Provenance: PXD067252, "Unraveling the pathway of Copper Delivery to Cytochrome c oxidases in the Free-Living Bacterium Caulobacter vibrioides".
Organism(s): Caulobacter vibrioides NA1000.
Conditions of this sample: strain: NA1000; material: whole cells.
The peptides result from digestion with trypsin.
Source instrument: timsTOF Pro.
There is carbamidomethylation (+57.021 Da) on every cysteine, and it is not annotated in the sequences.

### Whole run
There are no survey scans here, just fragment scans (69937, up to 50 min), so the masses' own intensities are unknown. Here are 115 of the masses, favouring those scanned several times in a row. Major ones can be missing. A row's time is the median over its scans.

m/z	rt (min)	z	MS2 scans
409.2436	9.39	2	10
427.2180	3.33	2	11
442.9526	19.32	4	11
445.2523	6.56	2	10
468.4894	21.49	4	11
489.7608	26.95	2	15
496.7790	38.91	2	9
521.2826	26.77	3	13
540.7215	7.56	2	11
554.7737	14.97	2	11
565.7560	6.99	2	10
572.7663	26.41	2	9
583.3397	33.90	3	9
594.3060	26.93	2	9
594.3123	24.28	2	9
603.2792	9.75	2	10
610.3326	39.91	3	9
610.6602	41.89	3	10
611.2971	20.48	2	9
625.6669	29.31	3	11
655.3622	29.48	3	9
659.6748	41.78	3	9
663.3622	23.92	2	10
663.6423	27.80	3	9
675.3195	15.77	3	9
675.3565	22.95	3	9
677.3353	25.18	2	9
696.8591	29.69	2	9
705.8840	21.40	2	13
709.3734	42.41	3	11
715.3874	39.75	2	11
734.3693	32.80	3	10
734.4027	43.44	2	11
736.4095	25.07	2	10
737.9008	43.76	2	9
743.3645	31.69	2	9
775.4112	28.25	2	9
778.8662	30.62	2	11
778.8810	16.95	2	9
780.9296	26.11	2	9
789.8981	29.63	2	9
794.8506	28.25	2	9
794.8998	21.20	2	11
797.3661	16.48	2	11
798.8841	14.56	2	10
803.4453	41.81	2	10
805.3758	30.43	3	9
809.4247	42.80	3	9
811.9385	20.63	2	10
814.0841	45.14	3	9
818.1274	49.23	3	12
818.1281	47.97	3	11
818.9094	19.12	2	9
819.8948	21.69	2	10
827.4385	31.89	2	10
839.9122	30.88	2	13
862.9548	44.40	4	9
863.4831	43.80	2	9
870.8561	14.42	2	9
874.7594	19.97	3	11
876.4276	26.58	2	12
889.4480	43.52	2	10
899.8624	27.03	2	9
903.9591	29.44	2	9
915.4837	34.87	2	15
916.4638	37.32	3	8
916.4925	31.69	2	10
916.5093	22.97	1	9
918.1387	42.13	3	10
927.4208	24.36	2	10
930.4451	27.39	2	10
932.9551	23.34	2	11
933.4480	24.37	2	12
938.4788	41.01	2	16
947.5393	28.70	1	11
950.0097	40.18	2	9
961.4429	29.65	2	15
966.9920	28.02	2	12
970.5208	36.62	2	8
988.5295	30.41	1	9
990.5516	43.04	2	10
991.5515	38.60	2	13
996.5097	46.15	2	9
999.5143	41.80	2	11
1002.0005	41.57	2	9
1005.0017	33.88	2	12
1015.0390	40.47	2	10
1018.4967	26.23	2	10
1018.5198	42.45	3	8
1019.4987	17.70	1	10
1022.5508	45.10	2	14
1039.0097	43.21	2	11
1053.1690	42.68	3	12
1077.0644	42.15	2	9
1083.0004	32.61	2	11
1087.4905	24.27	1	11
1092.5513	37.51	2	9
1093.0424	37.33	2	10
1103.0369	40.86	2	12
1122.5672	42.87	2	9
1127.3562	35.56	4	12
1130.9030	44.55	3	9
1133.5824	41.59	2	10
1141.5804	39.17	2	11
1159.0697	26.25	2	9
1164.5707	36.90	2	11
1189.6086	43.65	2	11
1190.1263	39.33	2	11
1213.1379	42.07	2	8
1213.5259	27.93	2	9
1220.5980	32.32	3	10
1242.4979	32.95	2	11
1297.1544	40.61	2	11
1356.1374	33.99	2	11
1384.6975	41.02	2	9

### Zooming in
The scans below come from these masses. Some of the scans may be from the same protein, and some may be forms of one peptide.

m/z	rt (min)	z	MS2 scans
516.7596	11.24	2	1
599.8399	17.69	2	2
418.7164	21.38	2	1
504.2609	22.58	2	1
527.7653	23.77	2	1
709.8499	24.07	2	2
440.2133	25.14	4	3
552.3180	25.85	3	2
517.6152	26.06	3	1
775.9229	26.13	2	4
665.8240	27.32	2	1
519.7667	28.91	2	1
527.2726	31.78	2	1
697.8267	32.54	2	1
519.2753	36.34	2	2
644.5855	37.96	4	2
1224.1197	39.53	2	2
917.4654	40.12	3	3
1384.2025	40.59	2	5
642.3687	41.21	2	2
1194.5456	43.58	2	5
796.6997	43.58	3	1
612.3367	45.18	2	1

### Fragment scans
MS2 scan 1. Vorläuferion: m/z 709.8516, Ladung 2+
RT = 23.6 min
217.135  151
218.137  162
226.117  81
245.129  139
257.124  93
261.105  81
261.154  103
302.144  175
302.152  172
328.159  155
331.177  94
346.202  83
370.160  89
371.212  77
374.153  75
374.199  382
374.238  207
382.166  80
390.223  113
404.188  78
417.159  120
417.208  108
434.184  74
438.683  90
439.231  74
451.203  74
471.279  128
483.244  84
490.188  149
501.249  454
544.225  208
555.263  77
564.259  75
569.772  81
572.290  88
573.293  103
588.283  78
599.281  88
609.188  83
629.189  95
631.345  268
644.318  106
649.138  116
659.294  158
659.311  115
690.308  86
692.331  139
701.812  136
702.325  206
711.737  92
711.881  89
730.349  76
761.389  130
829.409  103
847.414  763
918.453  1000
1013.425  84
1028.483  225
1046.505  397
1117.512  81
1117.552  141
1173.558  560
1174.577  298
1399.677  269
Peak assignments:
- 217.135: a2
- 245.129: b2
- 257.124: internal-GAQ
- 261.154: y2
- 302.152: b3
- 328.159: internal-GAQA
- 374.238: y3
- 417.159: internal-ASEE
- 483.244: b5-H2O
- 501.249: b5
- 555.263: b6-NH3
- 572.290: b6
- 631.345: y5
- 644.318: y12(2+)
- 659.311: b7
- 829.409: y7-H2O
- 847.414: y7
- 918.453: y8
- 1028.483: y9-H2O
- 1046.505: y9
- 1117.552: y10
- 1174.577: y11
Likeliest peptide: MIGAQASEEQLNK, very strong
From: Aldehyde dehydrogenase (CCNA_03695, A0A0H3CCV8)

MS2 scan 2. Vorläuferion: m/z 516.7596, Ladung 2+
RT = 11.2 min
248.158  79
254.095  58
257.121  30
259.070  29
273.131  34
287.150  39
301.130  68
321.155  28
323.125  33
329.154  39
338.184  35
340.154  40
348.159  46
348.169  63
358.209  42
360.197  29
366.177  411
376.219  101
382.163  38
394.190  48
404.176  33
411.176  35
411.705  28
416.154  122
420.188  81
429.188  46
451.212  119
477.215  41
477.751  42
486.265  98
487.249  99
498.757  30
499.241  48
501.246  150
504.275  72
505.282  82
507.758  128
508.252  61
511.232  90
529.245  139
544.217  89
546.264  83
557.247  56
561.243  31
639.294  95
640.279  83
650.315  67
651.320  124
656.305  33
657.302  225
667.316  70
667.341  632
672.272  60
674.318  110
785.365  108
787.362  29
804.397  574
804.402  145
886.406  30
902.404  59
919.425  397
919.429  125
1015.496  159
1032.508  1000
Peak assignments:
- 248.158: y2
- 301.130: internal-HY
- 329.154: b5(2+)
- 338.184: a3
- 348.169: b3-H2O
- 358.209: y3-H2O
- 366.177: b3
- 376.219: y3
- 394.190: y6-NH3(2+)
- 416.154: internal-DHY
- 420.188: internal-YQQ
- 429.188: internal-HYQ
- 451.212: y7-H2O(2+)
- 486.265: y4-H2O
- 487.249: y4-NH3
- 501.246: a4
- 504.275: y4
- 507.758: parent-H2O(2+)
- 508.252: parent-NH3(2+)
- 511.232: b4-H2O
- 529.245: b4
- 544.217: internal-DHYQ
- 557.247: internal-HYQQ
- 639.294: b5-H2O
- 640.279: b5-NH3
- 650.315: y5-NH3
- 657.302: b5
- 667.341: y5
- 785.365: b6
- 804.402: y6
- 886.406: b7
- 902.404: y7-NH3
- 919.425: y7
- 1032.508: parent
Likeliest peptide: LDHYQQTK, very strong
From: Aldehyde dehydrogenase (CCNA_03695, A0A0H3CCV8)

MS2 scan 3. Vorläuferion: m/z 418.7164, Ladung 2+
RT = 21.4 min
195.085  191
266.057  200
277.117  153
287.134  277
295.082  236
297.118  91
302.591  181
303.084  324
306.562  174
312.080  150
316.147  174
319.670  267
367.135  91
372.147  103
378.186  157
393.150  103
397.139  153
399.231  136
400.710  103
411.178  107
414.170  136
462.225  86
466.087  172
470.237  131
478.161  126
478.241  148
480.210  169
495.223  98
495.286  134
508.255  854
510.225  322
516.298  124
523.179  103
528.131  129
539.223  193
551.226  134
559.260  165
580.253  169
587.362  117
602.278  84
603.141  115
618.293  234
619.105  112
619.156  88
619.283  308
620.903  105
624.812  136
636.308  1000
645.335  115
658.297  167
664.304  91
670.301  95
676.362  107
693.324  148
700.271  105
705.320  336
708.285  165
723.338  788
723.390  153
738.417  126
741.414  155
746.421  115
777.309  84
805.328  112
Peak assignments: no ion series assigned
Likeliest peptide: none found

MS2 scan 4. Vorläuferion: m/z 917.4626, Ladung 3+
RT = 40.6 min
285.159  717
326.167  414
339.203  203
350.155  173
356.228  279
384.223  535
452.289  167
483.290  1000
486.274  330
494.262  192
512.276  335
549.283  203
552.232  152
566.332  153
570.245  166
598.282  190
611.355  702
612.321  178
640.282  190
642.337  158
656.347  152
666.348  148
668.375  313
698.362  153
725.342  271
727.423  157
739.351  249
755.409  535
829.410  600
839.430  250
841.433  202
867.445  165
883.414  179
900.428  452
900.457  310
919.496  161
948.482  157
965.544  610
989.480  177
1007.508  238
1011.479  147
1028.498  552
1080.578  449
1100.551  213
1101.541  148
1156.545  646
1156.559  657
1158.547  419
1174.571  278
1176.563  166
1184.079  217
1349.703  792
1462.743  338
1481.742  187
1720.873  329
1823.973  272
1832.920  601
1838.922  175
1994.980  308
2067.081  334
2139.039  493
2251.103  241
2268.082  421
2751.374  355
Peak assignments:
- 285.159: b3
- 339.203: y3-H2O
- 356.228: a4
- 384.223: b4
- 483.290: b5
- 494.262: internal-PLDPA
- 611.355: b6
- 668.375: b7
- 725.342: y6-H2O
- 755.409: b8
- 883.414: y8-H2O
- 965.544: b10
- 989.480: y19-H2O(2+)
- 1011.479: y9-H2O
- 1080.578: b11
- 1184.079: y23(2+)
- 1349.703: b14
- 1462.743: b15-H2O
- 1832.920: b19-NH3
- 2268.082: y22
Likeliest peptide: VNAVVQGSPLDPATMIGAQASEEQLN(-nh3)K, very weak or VNAVVQGSPLDPATMIGAQASEEQ(-nh3)LNK, very weak
From: Aldehyde dehydrogenase (CCNA_03695, A0A0H3CCV8), if the peptide is right

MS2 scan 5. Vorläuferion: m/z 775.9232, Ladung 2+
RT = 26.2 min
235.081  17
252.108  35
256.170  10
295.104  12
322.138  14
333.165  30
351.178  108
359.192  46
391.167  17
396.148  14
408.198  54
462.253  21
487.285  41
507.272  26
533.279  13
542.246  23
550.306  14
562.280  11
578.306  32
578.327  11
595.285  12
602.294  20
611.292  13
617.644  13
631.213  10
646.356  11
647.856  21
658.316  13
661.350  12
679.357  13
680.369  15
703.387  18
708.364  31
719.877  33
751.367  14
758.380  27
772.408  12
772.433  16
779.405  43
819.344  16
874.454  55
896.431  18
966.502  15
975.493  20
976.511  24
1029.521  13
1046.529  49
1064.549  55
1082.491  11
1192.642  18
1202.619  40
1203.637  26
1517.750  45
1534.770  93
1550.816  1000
Peak assignments:
- 359.192: y3
- 487.285: y4
- 595.285: b5
- 680.369: a6
- 708.364: b6
- 772.433: y6
- 779.405: b7
- 1046.529: b9-H2O
- 1064.549: b9
- 1192.642: b10
Likeliest peptide: KEHEALAWVKPDK, strong
From: 8-oxo-dGTP diphosphatase (CCNA_00876, A0A0H3C810)

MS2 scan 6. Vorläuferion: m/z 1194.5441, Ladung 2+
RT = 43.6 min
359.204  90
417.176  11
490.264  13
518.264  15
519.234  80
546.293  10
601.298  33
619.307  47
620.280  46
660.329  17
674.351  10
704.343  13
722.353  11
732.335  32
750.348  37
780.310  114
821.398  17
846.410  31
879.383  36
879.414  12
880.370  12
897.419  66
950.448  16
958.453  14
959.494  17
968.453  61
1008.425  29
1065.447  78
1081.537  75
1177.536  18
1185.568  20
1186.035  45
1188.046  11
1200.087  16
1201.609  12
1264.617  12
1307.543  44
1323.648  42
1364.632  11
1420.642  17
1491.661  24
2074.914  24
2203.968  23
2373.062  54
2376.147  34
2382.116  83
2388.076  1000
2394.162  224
Peak assignments:
- 359.204: y3
- 490.264: a5
- 518.264: b5
- 519.234: y4
- 601.298: b6-H2O
- 619.307: b6
- 620.280: y5
- 722.353: a7
- 732.335: b7-H2O
- 750.348: b7
- 780.310: y6
- 879.383: y7
- 879.414: b8-H2O
- 897.419: b8
- 950.448: b9-H2O
- 968.453: b9
- 1008.425: y8
- 1065.447: y9
- 1081.537: b10
- 1186.035: parent-NH3(2+)
- 1307.543: y11
- 1323.648: b12
- 1420.642: y12
- 1491.661: y13
- 2074.914: y18
- 2203.968: y19
- 2388.076: parent
Likeliest peptide: ALEGFTMFALNQGEVCTCPSR, very strong
From: Aldehyde dehydrogenase (CCNA_03695, A0A0H3CCV8)

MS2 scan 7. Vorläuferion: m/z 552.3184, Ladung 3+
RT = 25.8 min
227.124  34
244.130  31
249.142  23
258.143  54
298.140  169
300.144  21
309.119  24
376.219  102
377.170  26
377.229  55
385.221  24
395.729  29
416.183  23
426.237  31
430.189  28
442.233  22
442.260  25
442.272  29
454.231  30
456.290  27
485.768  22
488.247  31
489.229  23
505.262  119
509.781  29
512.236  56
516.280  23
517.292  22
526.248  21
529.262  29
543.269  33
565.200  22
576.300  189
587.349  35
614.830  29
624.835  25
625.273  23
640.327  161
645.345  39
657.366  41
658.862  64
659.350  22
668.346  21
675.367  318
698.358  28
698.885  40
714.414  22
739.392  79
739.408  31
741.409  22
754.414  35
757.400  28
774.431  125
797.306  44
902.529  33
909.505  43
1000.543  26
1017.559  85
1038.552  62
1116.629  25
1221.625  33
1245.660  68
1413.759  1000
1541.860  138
Peak assignments:
- 244.130: y4-H2O(2+)
- 258.143: y2-NH3
- 298.140: internal-PAE
- 376.219: y3
- 426.237: internal-KPAE
- 505.262: y4
- 512.236: internal-PAEVD
- 576.300: y5
- 614.830: y11-NH3(2+)
- 640.327: internal-PAEVDK
- 657.366: y6-H2O
- 658.862: y12(2+)
- 675.367: y6
- 757.400: y7-NH3
- 774.431: y7
- 902.529: y8
- 1000.543: y9-NH3
- 1017.559: y9
- 1116.629: y10
- 1245.660: y11
- 1413.759: y13
- 1541.860: y14
Likeliest peptide: IKPAEVDKVVAETQK, very strong
From: Probable GTP-binding protein EngB (engB, B8H1E7)

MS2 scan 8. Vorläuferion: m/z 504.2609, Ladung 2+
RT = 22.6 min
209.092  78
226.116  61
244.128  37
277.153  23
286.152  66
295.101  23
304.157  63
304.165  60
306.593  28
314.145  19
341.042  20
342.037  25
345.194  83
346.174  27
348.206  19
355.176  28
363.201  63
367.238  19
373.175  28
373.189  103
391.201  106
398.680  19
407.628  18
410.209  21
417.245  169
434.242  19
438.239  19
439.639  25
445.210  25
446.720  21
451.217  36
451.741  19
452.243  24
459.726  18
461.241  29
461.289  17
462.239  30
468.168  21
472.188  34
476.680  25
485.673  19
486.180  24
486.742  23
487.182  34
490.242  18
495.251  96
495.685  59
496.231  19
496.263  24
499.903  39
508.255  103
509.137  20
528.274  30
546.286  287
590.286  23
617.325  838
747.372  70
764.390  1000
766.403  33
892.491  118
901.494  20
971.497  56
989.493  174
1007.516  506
Peak assignments:
- 226.116: b2-H2O
- 244.128: b2
- 286.152: y2-H2O
- 304.165: y2
- 363.201: a3
- 373.189: b3-H2O
- 391.201: b3
- 417.245: y3
- 434.242: a4
- 438.239: y7-NH3(2+)
- 445.210: b4-NH3
- 461.241: internal-FAEL
- 462.239: b4
- 495.251: parent-H2O(2+)
- 528.274: y4-H2O
- 546.286: y4
- 617.325: y5
- 747.372: y6-NH3
- 764.390: y6
- 892.491: y7
- 1007.516: parent
Likeliest peptide: DKFAELER, very strong
From: Transcriptional regulator TipR (tipR, A0A0H3C6G9)

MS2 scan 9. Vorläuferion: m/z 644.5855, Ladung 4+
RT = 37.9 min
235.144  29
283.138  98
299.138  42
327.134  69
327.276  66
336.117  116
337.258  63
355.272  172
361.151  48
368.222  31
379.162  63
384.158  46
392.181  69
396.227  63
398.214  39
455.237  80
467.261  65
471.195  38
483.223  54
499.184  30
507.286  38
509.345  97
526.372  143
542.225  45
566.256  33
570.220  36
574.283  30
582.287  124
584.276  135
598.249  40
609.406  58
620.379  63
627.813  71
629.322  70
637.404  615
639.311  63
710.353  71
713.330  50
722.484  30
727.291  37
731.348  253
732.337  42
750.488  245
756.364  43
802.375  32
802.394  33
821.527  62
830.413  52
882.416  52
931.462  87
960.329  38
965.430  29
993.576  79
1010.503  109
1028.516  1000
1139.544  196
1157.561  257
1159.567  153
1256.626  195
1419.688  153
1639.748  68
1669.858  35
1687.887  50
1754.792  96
Peak assignments:
- 283.138: internal-PGQ
- 299.138: internal-YY-CO
- 327.134: internal-YY
- 327.276: a3
- 336.117: internal-DGY
- 337.258: b3-H2O
- 355.272: b3
- 384.158: internal-GYY
- 392.181: internal-YVE
- 396.227: internal-LPGQ
- 398.214: y3
- 455.237: y4
- 467.261: internal-PGQLA
- 483.223: internal-GYYV
- 499.184: internal-DGYY
- 509.345: b5
- 582.287: internal-PGQLAD
- 584.276: y5
- 609.406: a6
- 620.379: b6-NH3
- 637.404: b6
- 710.353: y12(2+)
- 713.330: y6-H2O
- 731.348: y6
- 750.488: b7
- 821.527: b8
- 830.413: y7
- 931.462: y8
- 993.576: b10
- 1010.503: y9-H2O
- 1028.516: y9
- 1139.544: y10-H2O
- 1157.561: y10
- 1256.626: y11
- 1419.688: y12
- 1754.792: y15
Likeliest peptide: KILPGQLADGYYVEPTVFEGHNK, very strong
From: Aldehyde dehydrogenase (CCNA_03695, A0A0H3CCV8)

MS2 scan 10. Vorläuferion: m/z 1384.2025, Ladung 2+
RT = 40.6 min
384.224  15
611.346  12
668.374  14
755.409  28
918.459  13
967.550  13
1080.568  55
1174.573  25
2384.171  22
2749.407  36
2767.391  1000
Peak assignments:
- 384.224: b4
- 611.346: b6
- 668.374: b7
- 755.409: b8
- 918.459: y8
- 1080.568: b11
- 1174.573: y11
- 2384.171: y23
- 2767.391: parent
Likeliest peptide: VNAVVQGSPLDPATMIGAQASEEQLNK, strong
From: Aldehyde dehydrogenase (CCNA_03695, A0A0H3CCV8)

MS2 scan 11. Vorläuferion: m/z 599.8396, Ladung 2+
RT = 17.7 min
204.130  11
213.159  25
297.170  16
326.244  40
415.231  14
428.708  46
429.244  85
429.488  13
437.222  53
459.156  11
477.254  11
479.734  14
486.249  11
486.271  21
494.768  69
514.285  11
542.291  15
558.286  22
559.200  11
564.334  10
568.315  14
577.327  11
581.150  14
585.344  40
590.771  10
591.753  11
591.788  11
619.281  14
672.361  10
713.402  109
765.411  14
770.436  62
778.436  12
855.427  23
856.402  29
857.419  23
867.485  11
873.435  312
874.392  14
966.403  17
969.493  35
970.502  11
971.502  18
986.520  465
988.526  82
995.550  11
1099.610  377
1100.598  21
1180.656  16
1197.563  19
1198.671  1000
Peak assignments:
- 204.130: y2
- 213.159: b2
- 326.244: b3
- 428.708: y7-NH3(2+)
- 429.244: y4
- 437.222: y7(2+)
- 486.271: b4
- 568.315: y5-NH3
- 585.344: y5
- 713.402: y6
- 770.436: b6
- 856.402: y7-NH3
- 867.485: b7
- 873.435: y7
- 969.493: y8-NH3
- 970.502: y8-NH3 isotope
- 986.520: y8
- 995.550: b8
- 1099.610: y9
- 1198.671: parent
Likeliest peptide: VLICQRPQGK, very strong
From: 8-oxo-dGTP diphosphatase (CCNA_00876, A0A0H3C810)

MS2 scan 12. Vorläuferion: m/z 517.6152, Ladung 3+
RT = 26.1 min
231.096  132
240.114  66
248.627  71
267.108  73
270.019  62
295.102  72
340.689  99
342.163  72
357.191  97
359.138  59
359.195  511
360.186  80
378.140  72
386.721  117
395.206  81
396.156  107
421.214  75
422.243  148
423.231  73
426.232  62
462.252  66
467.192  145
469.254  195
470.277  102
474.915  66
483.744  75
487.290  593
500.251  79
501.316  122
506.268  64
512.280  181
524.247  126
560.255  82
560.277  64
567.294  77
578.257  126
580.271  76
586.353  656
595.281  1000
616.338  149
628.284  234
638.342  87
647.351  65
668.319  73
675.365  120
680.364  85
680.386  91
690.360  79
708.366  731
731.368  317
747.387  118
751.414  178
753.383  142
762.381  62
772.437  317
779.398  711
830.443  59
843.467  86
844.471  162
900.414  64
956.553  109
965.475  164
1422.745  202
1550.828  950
The same neutral mass as scan 5, in a different charge state and at about the same time. Shared peaks include that scan's b5, b6, b7, y3, y4 and y6.
Peak assignments:
- 267.108: internal-EH
- 342.163: y3-NH3
- 357.191: internal-AWV
- 359.195: y3
- 386.721: y6(2+)
- 395.206: b3
- 422.243: y7(2+)
- 470.277: y8-NH3(2+)
- 474.915: y12(3+)
- 487.290: y4
- 524.247: b4
- 578.257: b5-NH3
- 586.353: y5
- 595.281: b5
- 638.342: y11-H2O(2+)
- 647.351: y11(2+)
- 690.360: b6-H2O
- 708.366: b6
- 751.414: a7
- 762.381: b7-NH3
- 772.437: y6
- 779.398: b7
- 843.467: y7
- 956.553: y8
- 965.475: b8
- 1422.745: y12
- 1550.828: parent
Likeliest peptide: KEHEALAWVKPDK, very strong
From: 8-oxo-dGTP diphosphatase (CCNA_00876, A0A0H3C810)

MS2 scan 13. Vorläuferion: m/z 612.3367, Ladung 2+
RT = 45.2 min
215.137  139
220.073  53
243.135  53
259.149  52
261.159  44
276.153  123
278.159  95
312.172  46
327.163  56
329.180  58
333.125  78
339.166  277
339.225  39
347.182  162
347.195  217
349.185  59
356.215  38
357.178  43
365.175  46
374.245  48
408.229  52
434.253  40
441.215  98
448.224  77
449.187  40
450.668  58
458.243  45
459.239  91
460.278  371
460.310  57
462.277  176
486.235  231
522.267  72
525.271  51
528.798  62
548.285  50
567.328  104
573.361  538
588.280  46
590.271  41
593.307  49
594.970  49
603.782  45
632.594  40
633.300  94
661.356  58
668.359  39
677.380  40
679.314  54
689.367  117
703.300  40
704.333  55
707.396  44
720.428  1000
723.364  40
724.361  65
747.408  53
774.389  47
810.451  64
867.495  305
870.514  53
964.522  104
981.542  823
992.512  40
Peak assignments:
- 215.137: a2
- 243.135: b2
- 261.159: internal-FL
- 276.153: y2
- 329.180: a3
- 339.166: b3-H2O
- 347.195: y3
- 357.178: b3
- 374.245: internal-FLL
- 408.229: internal-FFL
- 434.253: y7(2+)
- 460.278: y4
- 486.235: b4-H2O
- 573.361: y5
- 633.300: b5-H2O
- 720.428: y6
- 867.495: y7
- 964.522: y8-NH3
- 981.542: y8
Likeliest peptide: EINFFLLAEK, very strong
From: Probable GTP-binding protein EngB (engB, B8H1E7)

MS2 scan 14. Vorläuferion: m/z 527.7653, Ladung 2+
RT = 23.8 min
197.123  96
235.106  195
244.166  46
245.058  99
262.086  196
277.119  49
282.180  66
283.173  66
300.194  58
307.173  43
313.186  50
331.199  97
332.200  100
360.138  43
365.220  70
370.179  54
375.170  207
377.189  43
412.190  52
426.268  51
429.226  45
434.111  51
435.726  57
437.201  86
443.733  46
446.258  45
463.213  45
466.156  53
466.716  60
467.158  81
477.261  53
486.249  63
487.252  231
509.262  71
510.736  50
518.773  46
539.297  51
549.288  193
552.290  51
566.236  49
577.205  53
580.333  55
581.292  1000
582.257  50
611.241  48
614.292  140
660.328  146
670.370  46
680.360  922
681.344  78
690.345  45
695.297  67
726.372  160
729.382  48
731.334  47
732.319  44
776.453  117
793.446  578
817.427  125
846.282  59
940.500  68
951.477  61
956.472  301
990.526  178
Peak assignments:
- 244.166: y2
- 245.058: b2-NH3
- 262.086: b2
- 282.180: internal-LVS-H2O
- 300.194: internal-LVS
- 313.186: y3-H2O
- 331.199: y3
- 375.170: b3
- 437.201: internal-VSYS
- 581.292: y5
- 680.360: y6
- 793.446: y7
Likeliest peptide: NM(ox)LVSYSPK, very strong
From: Aldehyde dehydrogenase (CCNA_03695, A0A0H3CCV8)

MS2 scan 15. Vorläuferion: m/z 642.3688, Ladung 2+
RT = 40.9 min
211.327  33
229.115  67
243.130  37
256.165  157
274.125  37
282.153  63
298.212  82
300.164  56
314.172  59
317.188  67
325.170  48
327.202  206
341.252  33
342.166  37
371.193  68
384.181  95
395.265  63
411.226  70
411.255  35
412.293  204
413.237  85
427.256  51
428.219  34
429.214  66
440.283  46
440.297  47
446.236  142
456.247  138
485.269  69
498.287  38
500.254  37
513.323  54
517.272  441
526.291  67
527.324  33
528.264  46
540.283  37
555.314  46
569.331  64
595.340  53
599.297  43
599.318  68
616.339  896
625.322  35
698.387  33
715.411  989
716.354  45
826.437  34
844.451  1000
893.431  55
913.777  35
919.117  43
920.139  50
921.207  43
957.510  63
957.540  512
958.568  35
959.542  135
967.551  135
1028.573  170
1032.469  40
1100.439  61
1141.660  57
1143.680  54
Peak assignments:
- 256.165: b3
- 298.212: internal-LAL
- 300.164: y3-NH3
- 314.172: internal-ALE
- 317.188: y3
- 327.202: b4
- 371.193: internal-VAEA
- 412.293: a5
- 413.237: internal-ALEV
- 427.256: internal-LALE
- 428.219: y4-H2O
- 429.214: y4-NH3
- 440.283: b5
- 446.236: y4
- 500.254: y5-NH3
- 517.272: y5
- 569.331: b6
- 599.318: y6-NH3
- 616.339: y6
- 698.387: y7-NH3
- 715.411: y7
- 826.437: y8-H2O
- 844.451: y8
- 957.540: y9
- 967.551: b10
- 1028.573: y10
- 1141.660: y11
Likeliest peptide: AALALEVVAEAAR, very strong
From: Transcriptional regulator TipR (tipR, A0A0H3C6G9)

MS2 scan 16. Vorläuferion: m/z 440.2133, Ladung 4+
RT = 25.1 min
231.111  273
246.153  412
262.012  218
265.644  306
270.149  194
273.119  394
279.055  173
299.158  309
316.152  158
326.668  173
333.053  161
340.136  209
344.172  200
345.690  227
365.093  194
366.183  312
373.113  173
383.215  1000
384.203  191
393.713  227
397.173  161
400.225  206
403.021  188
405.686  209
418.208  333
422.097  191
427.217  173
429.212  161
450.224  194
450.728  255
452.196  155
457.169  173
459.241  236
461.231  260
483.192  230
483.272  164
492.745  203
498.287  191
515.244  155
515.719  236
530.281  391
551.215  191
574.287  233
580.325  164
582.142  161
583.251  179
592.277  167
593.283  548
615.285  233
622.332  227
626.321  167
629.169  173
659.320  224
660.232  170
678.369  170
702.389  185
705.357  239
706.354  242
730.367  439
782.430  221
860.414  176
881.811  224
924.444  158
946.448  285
Peak assignments:
- 246.153: y2
- 265.644: y4(2+)
- 316.152: y8(3+)
- 366.183: y3-NH3
- 383.215: y3
- 400.225: b3
- 450.224: b7(2+)
- 530.281: y4
- 626.321: b5
- 659.320: y5
- 730.367: y6
- 946.448: y8
Likeliest peptide: DRKPEWSEAEFHAR, very strong
From: Transcriptional regulator TipR (tipR, A0A0H3C6G9)

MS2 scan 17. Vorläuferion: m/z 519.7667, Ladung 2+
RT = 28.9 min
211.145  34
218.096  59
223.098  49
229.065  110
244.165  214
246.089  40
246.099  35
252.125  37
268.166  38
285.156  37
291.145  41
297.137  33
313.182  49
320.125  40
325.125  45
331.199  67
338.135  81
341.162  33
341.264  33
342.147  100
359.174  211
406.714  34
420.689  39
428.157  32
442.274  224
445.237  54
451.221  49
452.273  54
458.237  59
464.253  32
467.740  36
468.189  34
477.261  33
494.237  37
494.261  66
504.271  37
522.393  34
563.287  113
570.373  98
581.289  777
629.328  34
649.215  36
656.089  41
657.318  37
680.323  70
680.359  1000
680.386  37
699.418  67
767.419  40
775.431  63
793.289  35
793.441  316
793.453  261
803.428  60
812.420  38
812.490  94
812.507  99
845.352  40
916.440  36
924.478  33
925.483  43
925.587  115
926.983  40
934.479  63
Relative to scan 14, this peptide measures about 16.00 Da lighter. Recurring here: scan 14's y2, y3, y5, y6 and y7. Shifted by that mass: scan 14's b2 to 246.089, b3 to 359.174.
Peak assignments:
- 218.096: a2
- 229.065: b2-NH3
- 244.165: y2
- 246.089: b2
- 291.145: y5(2+)
- 313.182: y3-H2O
- 320.125: internal-SYS-H2O
- 331.199: y3
- 338.135: internal-SYS
- 341.162: b3-H2O
- 342.147: b3-NH3
- 359.174: b3
- 458.237: b4
- 494.261: y4
- 563.287: y5-H2O
- 581.289: y5
- 680.359: y6
- 775.431: y7-H2O
- 793.441: y7
- 924.478: y8
Likeliest peptide: NMLVSYSPK, very strong
From: Aldehyde dehydrogenase (CCNA_03695, A0A0H3CCV8)

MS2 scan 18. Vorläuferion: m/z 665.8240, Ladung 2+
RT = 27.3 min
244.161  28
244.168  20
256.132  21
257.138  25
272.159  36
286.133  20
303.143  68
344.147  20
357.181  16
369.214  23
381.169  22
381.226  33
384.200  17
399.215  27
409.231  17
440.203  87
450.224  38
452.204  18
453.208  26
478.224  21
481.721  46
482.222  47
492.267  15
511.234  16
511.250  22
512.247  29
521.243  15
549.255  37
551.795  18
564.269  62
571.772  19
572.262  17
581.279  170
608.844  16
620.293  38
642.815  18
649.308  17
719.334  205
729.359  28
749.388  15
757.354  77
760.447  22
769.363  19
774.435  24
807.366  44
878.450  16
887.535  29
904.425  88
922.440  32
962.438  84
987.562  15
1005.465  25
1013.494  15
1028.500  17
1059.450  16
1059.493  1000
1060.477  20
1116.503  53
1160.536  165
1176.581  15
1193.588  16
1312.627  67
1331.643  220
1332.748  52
Peak assignments: no ion series assigned
Likeliest peptide: none found

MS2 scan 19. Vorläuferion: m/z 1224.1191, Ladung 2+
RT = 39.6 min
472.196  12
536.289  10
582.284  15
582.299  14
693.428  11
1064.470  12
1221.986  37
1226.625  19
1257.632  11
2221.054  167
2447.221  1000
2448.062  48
Peak assignments:
- 693.428: b7
- 2221.054: y20
- 2447.221: parent
Likeliest peptide: ILPGQLADGYYVEPTVFEGHNK, weak
From: Aldehyde dehydrogenase (CCNA_03695, A0A0H3CCV8), if the peptide is right

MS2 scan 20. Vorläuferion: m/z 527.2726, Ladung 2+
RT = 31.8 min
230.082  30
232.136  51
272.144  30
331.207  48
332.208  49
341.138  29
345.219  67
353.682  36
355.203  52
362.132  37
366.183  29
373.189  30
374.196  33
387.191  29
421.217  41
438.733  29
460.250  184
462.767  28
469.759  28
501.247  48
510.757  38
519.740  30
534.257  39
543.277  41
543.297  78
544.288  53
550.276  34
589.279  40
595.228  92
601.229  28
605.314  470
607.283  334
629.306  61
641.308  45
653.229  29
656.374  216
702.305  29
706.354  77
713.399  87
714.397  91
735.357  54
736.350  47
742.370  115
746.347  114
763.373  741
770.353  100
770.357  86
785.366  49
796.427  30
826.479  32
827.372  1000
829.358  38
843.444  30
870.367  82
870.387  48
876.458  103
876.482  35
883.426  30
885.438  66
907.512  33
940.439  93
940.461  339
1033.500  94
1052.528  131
Peak assignments:
- 345.219: y3
- 460.250: y4
- 589.279: y5-H2O
- 607.283: y5
- 706.354: y6-CH4SO
- 763.373: y7-CH4SO
- 770.353: y6
- 827.372: y7
- 876.458: y8-CH4SO
- 940.461: y8
Likeliest peptide: ILGYM(ox)DIGR, very strong
From: Aldehyde dehydrogenase (CCNA_03695, A0A0H3CCV8)

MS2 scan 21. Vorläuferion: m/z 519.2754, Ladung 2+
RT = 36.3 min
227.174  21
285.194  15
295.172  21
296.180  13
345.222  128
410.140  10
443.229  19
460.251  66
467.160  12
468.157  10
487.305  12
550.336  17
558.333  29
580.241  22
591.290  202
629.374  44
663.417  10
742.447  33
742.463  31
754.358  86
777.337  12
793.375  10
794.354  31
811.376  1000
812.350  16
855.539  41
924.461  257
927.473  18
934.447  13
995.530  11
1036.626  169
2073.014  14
Against scan 20, this peptide measures about 15.99 Da lighter. Recurring here: that scan's y3 and y4. Shifted by that mass: that scan's y5 to 591.290, y6 to 754.358, y7 to 811.376, y8 to 924.461.
Peak assignments:
- 227.174: b2
- 345.222: y3
- 410.140: internal-YMD
- 443.229: y4-NH3
- 460.251: y4
- 467.160: internal-GYMD
- 591.290: y5
- 754.358: y6
- 794.354: y7-NH3
- 811.376: y7
- 924.461: y8
Likeliest peptide: ILGYMDIGR, very strong
From: Aldehyde dehydrogenase (CCNA_03695, A0A0H3CCV8)

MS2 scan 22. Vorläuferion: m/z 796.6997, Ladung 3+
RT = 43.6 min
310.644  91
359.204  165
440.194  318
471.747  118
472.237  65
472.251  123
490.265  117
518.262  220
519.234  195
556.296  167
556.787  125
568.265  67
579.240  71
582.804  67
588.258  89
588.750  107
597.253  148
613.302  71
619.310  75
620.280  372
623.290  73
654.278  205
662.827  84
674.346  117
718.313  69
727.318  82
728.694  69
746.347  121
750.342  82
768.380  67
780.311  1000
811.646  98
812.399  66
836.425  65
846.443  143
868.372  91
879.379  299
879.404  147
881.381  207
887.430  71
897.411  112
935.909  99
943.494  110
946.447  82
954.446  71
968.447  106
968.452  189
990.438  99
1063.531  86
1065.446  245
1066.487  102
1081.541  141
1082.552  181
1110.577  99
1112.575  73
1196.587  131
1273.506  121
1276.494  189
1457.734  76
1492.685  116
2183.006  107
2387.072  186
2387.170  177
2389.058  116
The same neutral mass as scan 6, in a different charge state and at about the same time. Recurring here: scan 6's b9, b10, y3, y4, y5, y6, y7 and y9.
Peak assignments:
- 310.644: y5(2+)
- 359.204: y3
- 440.194: y7(2+)
- 490.265: a5
- 518.262: b5
- 519.234: y4
- 588.258: y10-H2O(2+)
- 588.750: y10-NH3(2+)
- 597.253: y10(2+)
- 619.310: b6
- 620.280: y5
- 654.278: y11(2+)
- 746.347: y13(2+)
- 750.342: b7
- 780.311: y6
- 879.379: y7
- 879.404: b8-H2O
- 897.411: b8
- 935.909: y16(2+)
- 968.452: b9
- 1063.531: b10-H2O
- 1065.446: y9
- 1081.541: b10
- 1082.552: b10 isotope
- 1492.685: b14-NH3
Likeliest peptide: ALEGFTMFALNQGEVCTCPSR, very strong
From: Aldehyde dehydrogenase (CCNA_03695, A0A0H3CCV8)

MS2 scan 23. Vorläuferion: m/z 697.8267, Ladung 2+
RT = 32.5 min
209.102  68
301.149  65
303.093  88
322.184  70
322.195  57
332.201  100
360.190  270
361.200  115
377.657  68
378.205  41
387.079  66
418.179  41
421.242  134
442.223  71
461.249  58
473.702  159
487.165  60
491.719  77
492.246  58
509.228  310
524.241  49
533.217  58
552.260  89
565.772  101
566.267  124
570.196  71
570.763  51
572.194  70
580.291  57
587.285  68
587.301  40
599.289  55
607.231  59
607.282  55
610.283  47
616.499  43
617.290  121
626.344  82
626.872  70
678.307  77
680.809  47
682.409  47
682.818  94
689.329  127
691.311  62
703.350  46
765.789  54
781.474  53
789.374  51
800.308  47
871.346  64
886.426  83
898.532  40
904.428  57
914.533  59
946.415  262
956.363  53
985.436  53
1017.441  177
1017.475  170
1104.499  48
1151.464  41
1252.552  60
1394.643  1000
Peak assignments:
- 360.190: b3-H2O
- 378.205: b3
- 473.702: y8(2+)
- 492.246: y4
- 509.228: y9(2+)
- 565.772: y10(2+)
- 607.282: y5
- 678.307: y6
- 946.415: y8
- 1017.441: y9
- 1394.643: parent
Likeliest peptide: YTLAHMADDMVK, very strong
From: Putative carbamate hydrolase RutD (rutD, B8H1Q3)

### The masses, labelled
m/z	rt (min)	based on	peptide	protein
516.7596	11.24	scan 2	LDHYQQTK	Aldehyde dehydrogenase (A0A0H3CCV8)
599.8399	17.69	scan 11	VLICQRPQGK	8-oxo-dGTP diphosphatase (A0A0H3C810)
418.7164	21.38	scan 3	no label	-
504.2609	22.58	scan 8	DKFAELER	tipR
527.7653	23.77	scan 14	NM(ox)LVSYSPK	Aldehyde dehydrogenase (A0A0H3CCV8)
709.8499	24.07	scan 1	MIGAQASEEQLNK	Aldehyde dehydrogenase (A0A0H3CCV8)
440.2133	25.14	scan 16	DRKPEWSEAEFHAR	tipR
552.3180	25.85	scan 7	IKPAEVDKVVAETQK	engB
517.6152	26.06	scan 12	KEHEALAWVKPDK	8-oxo-dGTP diphosphatase (A0A0H3C810)
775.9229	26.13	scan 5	KEHEALAWVKPDK	8-oxo-dGTP diphosphatase (A0A0H3C810)
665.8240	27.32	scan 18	no label	-
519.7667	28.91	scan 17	NMLVSYSPK	Aldehyde dehydrogenase (A0A0H3CCV8)
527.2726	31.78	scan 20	ILGYM(ox)DIGR	Aldehyde dehydrogenase (A0A0H3CCV8)
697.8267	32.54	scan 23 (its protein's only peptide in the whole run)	YTLAHMADDMVK	rutD (rests on one peptide)
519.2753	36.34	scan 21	ILGYMDIGR	Aldehyde dehydrogenase (A0A0H3CCV8)
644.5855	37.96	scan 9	KILPGQLADGYYVEPTVFEGHNK	Aldehyde dehydrogenase (A0A0H3CCV8)
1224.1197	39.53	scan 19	ILPGQLADGYYVEPTVFEGHNK (uncertain)	Aldehyde dehydrogenase (A0A0H3CCV8), if the peptide is right
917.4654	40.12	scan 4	VNAVVQGSPLDPATMIGAQASEEQLN(-nh3)K (only a guess)	Aldehyde dehydrogenase (A0A0H3CCV8), if the peptide is right
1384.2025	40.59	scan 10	VNAVVQGSPLDPATMIGAQASEEQLNK	Aldehyde dehydrogenase (A0A0H3CCV8)
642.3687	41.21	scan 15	AALALEVVAEAAR	tipR
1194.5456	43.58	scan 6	ALEGFTMFALNQGEVCTCPSR	Aldehyde dehydrogenase (A0A0H3CCV8)
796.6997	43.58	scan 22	ALEGFTMFALNQGEVCTCPSR	Aldehyde dehydrogenase (A0A0H3CCV8)
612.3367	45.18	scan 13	EINFFLLAEK	engB

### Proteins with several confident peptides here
- Scans 1, 2, 6, 9, 10, 14, 17, 20, 21 and 22: 7 peptides of Aldehyde dehydrogenase (CCNA_03695, A0A0H3CCV8). These scans cover residues 286-306, 325-360, 373-395 and 485-501 of its 506 residues. Scans 4 and 19 may belong here too.
- Scans 5, 11 and 12: 2 peptides of 8-oxo-dGTP diphosphatase (CCNA_00876, A0A0H3C810). These scans cover residues 20-29 and 101-113 of its 134 residues.
- Scans 7 and 13: 2 peptides of Probable GTP-binding protein EngB (engB, B8H1E7). These scans cover residues 92-101 and 178-192 of its 229 residues.
- Scans 8, 15 and 16: 3 peptides of Transcriptional regulator TipR (tipR, A0A0H3C6G9). These scans cover residues 81-88, 114-126 and 152-165 of its 204 residues.